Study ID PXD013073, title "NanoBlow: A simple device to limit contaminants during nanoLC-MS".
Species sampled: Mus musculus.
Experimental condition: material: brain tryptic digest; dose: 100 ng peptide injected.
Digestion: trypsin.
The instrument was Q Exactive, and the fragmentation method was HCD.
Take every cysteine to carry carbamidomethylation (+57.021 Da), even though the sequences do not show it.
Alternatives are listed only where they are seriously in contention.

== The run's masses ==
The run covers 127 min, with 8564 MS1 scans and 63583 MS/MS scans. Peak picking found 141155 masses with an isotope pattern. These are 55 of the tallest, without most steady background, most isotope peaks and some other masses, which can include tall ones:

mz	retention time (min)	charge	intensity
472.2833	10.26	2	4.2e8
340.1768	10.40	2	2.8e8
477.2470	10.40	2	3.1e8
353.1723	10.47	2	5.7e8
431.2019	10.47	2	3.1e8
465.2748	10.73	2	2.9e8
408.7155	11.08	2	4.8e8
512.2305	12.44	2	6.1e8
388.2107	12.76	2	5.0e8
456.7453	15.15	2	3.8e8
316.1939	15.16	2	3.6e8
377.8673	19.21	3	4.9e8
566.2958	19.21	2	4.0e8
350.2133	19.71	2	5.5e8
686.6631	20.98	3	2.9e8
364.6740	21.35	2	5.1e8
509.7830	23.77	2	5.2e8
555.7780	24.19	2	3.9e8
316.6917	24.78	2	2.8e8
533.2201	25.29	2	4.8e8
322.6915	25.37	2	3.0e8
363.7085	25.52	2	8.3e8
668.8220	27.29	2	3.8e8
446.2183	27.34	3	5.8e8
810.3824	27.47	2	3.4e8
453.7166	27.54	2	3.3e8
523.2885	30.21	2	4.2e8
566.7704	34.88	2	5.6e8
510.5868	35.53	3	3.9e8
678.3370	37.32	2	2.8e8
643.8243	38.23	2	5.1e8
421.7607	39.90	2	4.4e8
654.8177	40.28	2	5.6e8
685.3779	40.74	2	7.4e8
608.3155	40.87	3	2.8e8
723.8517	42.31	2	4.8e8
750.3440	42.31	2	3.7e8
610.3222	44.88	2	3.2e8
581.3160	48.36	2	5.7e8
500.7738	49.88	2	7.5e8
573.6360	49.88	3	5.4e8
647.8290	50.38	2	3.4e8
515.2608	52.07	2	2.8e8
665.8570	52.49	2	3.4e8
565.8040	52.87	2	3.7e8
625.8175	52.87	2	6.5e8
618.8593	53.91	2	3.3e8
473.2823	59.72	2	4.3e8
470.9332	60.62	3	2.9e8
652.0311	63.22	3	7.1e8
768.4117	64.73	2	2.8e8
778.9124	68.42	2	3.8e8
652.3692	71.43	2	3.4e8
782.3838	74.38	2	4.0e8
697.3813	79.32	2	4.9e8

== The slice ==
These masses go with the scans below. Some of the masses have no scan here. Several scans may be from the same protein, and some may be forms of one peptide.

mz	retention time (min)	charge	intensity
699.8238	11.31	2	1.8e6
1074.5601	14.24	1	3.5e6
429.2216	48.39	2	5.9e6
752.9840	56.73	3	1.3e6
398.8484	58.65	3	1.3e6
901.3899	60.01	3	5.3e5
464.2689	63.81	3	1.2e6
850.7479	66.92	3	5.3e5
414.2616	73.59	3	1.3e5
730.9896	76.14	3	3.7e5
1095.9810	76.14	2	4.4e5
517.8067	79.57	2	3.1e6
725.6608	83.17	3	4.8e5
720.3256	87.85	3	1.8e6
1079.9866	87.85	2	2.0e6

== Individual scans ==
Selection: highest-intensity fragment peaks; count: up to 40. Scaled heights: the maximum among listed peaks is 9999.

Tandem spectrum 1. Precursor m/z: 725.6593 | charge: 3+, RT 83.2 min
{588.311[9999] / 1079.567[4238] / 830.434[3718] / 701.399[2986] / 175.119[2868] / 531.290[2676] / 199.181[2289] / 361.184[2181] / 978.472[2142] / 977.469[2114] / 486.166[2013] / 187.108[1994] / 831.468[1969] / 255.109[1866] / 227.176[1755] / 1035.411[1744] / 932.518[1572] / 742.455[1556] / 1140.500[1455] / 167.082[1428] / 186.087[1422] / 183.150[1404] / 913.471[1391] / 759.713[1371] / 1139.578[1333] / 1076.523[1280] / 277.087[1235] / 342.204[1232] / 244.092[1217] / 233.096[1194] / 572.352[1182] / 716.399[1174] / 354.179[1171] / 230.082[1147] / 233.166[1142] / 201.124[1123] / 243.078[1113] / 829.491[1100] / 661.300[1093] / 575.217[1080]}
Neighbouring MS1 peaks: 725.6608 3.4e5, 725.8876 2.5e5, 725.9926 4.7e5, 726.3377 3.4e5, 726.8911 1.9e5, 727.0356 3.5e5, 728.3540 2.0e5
Best candidate: EMQDAFQNAYM[Oxidation]ELGGLGER
Estimated confidence: high
Peaks accounted for: 175.119: y1 +R | 361.184: y3 +GE | 531.290: y5 +GL | 588.311: y6 +G | 701.399: y7 +L | 830.434: y8 +E | 977.469: y9 +M[Oxidation] | 575.217: b5 | 1035.411: b9 | 913.471: y9-CH4SO | 243.078: b2-H2O | 486.166: b4-H2O | 233.096: a2 | 186.087: internal NA | 244.092: internal QD | 277.087: internal M[Oxidation]E | 978.472: y9 13C

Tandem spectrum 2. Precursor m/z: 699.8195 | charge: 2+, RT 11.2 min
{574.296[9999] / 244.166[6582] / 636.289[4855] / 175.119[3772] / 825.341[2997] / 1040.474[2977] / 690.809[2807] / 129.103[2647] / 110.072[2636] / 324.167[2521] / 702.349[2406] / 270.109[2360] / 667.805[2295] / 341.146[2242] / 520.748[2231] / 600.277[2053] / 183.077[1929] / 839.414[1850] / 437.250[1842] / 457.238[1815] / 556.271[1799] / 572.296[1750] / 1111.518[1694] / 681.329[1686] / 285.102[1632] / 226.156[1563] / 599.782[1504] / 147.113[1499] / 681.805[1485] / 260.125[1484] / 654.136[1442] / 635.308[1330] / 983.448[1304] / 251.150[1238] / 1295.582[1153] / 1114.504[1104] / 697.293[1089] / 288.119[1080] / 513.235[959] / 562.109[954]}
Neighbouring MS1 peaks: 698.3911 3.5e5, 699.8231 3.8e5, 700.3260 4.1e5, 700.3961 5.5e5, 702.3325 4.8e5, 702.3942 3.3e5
Best candidate: [Acetyl]-SASAGGSHQPSQSR
Estimated confidence: high
Peaks accounted for: 175.119: y1 +R | 574.296: y5 | 702.349: y6 +Q | 839.414: y7 +H | 983.448: y9 +GS | 1040.474: y10 +G | 520.748: y10²⁺ | 1111.518: y11 +A | 556.271: y11²⁺ | 599.782: y12²⁺ +S | 635.308: y13²⁺ +A | 288.119: b3 +[Acetyl]-SAS | 697.293: b8 | 825.341: b9 +Q | 183.077: b2-H2O | 270.109: b3-H2O | 341.146: b4-H2O | 260.125: a3 | 690.809: p-H2O²⁺ | 110.072: imm. H

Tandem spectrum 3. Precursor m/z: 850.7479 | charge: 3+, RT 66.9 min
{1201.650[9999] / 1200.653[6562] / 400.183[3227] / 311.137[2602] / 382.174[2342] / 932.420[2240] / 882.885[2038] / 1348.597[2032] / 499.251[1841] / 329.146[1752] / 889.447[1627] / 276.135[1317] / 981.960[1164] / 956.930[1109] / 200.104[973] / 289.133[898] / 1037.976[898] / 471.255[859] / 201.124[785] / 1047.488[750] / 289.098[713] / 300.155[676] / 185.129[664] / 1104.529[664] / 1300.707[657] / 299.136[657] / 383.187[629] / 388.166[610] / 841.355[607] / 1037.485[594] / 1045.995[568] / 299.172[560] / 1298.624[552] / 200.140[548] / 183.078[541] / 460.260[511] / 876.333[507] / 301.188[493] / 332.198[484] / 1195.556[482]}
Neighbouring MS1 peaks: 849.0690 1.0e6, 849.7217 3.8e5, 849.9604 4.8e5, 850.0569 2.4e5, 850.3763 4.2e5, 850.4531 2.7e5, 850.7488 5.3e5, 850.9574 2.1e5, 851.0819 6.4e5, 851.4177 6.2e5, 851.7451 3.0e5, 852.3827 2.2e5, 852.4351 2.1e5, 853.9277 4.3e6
Best candidate: ALFQQVVGACKPCSDPNLSMAEK
Estimated confidence: fairly high
Peaks accounted for: 889.447: y8 | 1348.597: y12 | 882.885: y16²⁺ | 932.420: y17²⁺ +V | 981.960: y18²⁺ +V | 1045.995: y19²⁺ +Q | 185.129: b2 +AL | 332.198: b3 +F | 460.260: b4 +Q | 1037.485: y19-NH3²⁺ | 289.098: internal GAC | 388.166: internal VGAC
Probably co-isolated: EAQAVPATLQELEATK [z=2] - 329.146: b3 | 400.183: b4 | 499.251: b5 | 1200.653: y11

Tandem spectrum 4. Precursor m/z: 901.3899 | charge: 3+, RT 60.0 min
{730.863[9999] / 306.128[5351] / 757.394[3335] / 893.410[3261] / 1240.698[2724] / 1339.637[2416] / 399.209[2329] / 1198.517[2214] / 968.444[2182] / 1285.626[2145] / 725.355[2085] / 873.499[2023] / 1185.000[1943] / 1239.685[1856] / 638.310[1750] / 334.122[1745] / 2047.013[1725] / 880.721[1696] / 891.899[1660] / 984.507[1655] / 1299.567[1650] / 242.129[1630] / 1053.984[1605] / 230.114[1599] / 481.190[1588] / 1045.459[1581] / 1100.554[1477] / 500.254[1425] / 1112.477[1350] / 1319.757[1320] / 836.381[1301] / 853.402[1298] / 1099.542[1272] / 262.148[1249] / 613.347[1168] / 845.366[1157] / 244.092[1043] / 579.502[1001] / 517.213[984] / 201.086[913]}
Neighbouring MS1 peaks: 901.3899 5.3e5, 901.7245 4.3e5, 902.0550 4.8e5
Best candidate: M[Oxidation]WFDNQIHEADTTEDQSGATFDK
Estimated confidence: medium
Competing matches: MW[Oxidation]FDNQIHEADTTEDQSGATFDK (very low)
The fragments leave the site open.
Peaks accounted for (top candidate): 638.310: y6 | 725.355: y7 +S | 853.402: y8 +Q | 968.444: y9 +D | 1198.517: y11 +TE | 1299.567: y12 +T | 1053.984: y19²⁺ | 1185.000: y21²⁺ +FD | 334.122: b2 +M[Oxidation]W | 481.190: b3 +F | 836.381: y8-NH3 | 1045.459: y19-NH3²⁺ | 306.128: a2 | 230.114: internal GAT

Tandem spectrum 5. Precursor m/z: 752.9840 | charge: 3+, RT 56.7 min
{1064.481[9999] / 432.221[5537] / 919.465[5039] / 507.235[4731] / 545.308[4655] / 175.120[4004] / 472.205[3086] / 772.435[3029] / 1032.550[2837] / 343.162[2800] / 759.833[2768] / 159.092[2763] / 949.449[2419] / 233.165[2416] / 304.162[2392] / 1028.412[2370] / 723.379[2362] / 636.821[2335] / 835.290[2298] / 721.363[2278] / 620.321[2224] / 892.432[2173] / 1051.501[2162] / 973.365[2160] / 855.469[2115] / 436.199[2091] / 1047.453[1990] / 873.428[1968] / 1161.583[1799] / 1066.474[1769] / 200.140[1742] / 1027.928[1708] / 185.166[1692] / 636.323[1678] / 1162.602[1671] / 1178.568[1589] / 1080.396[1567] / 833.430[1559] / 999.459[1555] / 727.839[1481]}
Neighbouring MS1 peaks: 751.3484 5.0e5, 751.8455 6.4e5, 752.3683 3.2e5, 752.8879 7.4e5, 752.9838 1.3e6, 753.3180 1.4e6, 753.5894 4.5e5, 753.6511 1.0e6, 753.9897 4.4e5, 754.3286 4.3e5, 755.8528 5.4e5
Best candidate: unidentified

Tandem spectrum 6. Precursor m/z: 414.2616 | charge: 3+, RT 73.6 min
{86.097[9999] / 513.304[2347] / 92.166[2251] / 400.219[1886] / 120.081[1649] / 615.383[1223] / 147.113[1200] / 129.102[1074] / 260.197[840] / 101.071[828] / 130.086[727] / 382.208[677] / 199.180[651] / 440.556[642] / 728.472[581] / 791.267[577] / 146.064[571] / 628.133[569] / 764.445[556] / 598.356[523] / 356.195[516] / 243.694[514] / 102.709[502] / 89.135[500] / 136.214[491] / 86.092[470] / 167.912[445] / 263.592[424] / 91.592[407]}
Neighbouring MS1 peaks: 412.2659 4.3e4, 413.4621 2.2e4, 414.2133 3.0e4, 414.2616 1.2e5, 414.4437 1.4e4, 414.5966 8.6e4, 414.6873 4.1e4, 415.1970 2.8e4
Best candidate: KGVDLLQNLIK
Estimated confidence: high
Peaks accounted for: 147.113: y1 +K | 260.197: y2 +I | 615.383: y5 +QNL | 728.472: y6 +L | 400.219: b4 | 513.304: b5 +L | 129.102: y1-H2O | 130.086: y1-NH3 | 598.356: y5-NH3 | 382.208: b4-H2O | 356.195: internal LQN | 86.097: imm. L/I | 101.071: imm. Q

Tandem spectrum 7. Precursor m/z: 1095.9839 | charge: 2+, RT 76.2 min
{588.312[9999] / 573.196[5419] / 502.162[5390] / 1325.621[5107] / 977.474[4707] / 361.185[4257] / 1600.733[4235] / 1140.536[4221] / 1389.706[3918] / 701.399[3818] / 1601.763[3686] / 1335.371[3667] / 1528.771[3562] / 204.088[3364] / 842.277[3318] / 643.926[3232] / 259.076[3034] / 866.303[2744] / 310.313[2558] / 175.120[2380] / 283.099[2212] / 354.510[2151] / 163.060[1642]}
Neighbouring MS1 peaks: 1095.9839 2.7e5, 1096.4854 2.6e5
Relative to scan 1, the neutral mass is about 16.00 Da heavier. The peaks in common include that scan's y1, y3, y6, y7 and y9.
Best candidate: EM[Oxidation]QDAFQNAYM[Oxidation]ELGGLGER
Estimated confidence: fairly high
Peaks accounted for: 175.120: y1 +R | 361.185: y3 +GE | 588.312: y6 +GGL | 701.399: y7 +L | 977.474: y9 +M[Oxidation]E | 1140.536: y10 +Y | 1325.621: y12 +NA | 1600.733: y14 +FQ | 259.076: b2-H2O | 502.162: b4-H2O | 573.196: b5-H2O

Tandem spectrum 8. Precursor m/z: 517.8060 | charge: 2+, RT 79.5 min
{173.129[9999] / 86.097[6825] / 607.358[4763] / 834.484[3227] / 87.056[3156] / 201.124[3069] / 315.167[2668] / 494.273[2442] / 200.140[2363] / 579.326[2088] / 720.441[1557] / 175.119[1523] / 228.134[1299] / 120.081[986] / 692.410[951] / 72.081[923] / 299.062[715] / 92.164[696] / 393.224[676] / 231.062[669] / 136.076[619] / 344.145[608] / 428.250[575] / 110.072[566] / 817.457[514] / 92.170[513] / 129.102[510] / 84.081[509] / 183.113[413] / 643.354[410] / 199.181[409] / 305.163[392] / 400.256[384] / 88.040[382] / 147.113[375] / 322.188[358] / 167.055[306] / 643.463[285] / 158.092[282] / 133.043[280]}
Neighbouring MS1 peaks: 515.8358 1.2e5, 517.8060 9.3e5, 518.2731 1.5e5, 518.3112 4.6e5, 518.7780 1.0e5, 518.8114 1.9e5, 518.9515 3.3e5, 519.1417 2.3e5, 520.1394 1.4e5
Best candidate: SLNILTAFR
Estimated confidence: high
Peaks accounted for: 175.119: y1 +R | 322.188: y2 +F | 393.224: y3 +A | 494.273: y4 +T | 607.358: y5 +L | 720.441: y6 +I | 834.484: y7 +N | 201.124: b2 +SL | 315.167: b3 +N | 428.250: b4 +I | 158.092: y1-NH3 | 305.163: y2-NH3 | 817.457: y7-NH3 | 183.113: b2-H2O | 173.129: a2 | 400.256: a4 | 200.140: internal LN-CO | 228.134: internal LN | 86.097: imm. L/I | 87.056: imm. N | 120.081: imm. F

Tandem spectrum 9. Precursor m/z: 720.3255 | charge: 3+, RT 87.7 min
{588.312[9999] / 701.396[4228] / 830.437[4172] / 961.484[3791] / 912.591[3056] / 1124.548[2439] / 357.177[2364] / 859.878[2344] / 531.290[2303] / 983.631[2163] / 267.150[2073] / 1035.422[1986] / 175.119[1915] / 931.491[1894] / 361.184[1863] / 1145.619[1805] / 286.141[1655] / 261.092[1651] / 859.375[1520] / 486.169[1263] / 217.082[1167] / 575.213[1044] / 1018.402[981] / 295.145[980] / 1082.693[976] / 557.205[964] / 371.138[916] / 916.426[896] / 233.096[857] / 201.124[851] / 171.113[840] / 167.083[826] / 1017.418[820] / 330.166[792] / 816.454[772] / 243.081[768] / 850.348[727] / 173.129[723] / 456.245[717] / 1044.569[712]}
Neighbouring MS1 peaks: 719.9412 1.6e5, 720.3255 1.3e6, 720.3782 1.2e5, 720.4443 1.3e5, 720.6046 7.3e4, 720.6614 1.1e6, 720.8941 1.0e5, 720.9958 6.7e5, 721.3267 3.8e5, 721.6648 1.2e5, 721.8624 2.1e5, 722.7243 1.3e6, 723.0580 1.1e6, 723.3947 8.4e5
Relative to scan 1, the neutral mass is about 16.00 Da lighter. The peaks in common include that scan's b5, b9, y1, y3, y5, y6, y7 and y8. Moved by the same mass: scan 1's y9 to 961.484.
Best candidate: EMQDAFQNAYMELGGLGER
Estimated confidence: high
Peaks accounted for: 175.119: y1 +R | 361.184: y3 +GE | 531.290: y5 +GL | 588.312: y6 +G | 701.396: y7 +L | 830.437: y8 +E | 961.484: y9 +M | 1124.548: y10 +Y | 261.092: b2 +EM | 575.213: b5 +QDA | 850.348: b7 +FQ | 1035.422: b9 +NA | 243.081: b2-H2O | 371.138: b3-H2O | 486.169: b4-H2O | 557.205: b5-H2O | 1017.418: b9-H2O | 1018.402: b9-NH3 | 233.096: a2 | 171.113: internal LG | 357.177: internal ELGG

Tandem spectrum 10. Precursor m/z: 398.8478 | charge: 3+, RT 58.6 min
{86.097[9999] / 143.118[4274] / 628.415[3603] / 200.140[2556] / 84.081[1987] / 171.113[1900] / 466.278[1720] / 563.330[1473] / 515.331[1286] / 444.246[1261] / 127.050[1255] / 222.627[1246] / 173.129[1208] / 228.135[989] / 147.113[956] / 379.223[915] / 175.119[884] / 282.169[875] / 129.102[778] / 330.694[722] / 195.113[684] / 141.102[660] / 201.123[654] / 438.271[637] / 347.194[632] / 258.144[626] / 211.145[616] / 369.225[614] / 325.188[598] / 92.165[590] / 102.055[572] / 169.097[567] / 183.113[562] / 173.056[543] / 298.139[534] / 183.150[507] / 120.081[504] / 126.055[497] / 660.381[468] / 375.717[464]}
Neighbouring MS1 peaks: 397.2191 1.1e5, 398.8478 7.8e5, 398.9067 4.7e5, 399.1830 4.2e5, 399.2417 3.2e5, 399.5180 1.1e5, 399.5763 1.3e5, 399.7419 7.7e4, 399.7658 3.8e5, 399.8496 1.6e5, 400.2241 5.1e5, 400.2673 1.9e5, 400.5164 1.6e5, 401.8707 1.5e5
Best candidate: not identified
Seems to contain ions of: NLPLPPPPPPR [z=3] - 175.119: y1 | 228.135: b2 | 325.188: b3 | 369.225: y3 | 438.271: b4 | 466.278: y4 | 563.330: y5 | 660.381: y6

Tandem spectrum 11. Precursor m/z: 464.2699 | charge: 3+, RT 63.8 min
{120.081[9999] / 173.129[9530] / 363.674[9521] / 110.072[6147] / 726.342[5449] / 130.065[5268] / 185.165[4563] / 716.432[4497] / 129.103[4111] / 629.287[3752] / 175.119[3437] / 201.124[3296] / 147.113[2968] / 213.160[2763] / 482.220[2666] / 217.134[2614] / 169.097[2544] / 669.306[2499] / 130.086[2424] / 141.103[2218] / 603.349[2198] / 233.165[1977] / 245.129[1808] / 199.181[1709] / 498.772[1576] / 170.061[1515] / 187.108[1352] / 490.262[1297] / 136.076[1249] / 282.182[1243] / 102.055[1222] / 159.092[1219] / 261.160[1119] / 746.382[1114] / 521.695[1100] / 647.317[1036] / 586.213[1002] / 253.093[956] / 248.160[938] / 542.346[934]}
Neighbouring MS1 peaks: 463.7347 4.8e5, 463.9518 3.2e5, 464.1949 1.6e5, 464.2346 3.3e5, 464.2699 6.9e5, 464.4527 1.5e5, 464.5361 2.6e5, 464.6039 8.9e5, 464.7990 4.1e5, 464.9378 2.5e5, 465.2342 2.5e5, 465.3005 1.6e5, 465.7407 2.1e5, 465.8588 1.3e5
Best candidate: PALLHLVHDFTK
Estimated confidence: fairly high
Peaks accounted for: 147.113: y1 +K | 248.160: y2 +T | 647.317: y5 +HDF | 746.382: y6 +V | 498.772: y8²⁺ +HL | 169.097: b2 +PA | 282.182: b3 +L | 129.103: y1-H2O | 130.086: y1-NH3 | 141.103: a2 | 110.072: imm. H | 120.081: imm. F

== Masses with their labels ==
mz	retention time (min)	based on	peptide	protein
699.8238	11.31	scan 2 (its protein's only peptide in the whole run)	[Acetyl]-SASAGGSHQPSQSR	Eif4ebp2 (rests on one peptide)
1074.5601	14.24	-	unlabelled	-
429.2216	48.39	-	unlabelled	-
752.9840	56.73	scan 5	unlabelled	-
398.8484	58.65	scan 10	unlabelled	-
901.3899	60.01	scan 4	M[Oxidation]WFDNQIHEADTTEDQSGATFDK (site uncertain)	Atp1a2
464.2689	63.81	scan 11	PALLHLVHDFTK	Slc12a2
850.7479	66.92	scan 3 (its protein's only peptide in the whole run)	ALFQQVVGACKPCSDPNLSMAEK	Dock3 (rests on one peptide)
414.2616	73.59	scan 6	KGVDLLQNLIK	Asap1 (or a close relative)
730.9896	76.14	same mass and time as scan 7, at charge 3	EM[Oxidation]QDAFQNAYM[Oxidation]ELGGLGER	Atp1a2
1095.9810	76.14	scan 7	EM[Oxidation]QDAFQNAYM[Oxidation]ELGGLGER	Atp1a2
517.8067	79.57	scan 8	SLNILTAFR	Erp29
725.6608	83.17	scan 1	EMQDAFQNAYM[Oxidation]ELGGLGER	Atp1a2
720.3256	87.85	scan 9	EMQDAFQNAYMELGGLGER	Atp1a2
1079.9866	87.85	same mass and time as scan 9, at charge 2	EMQDAFQNAYMELGGLGER	Atp1a2

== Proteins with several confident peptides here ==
- Scans 1, 4, 7 and 9: 2 peptides of Sodium/potassium-transporting ATPase subunit alpha-2 (Atp1a2, Q6PIE5). These scans cover residues 389-411 and 530-548 of its 1020 residues.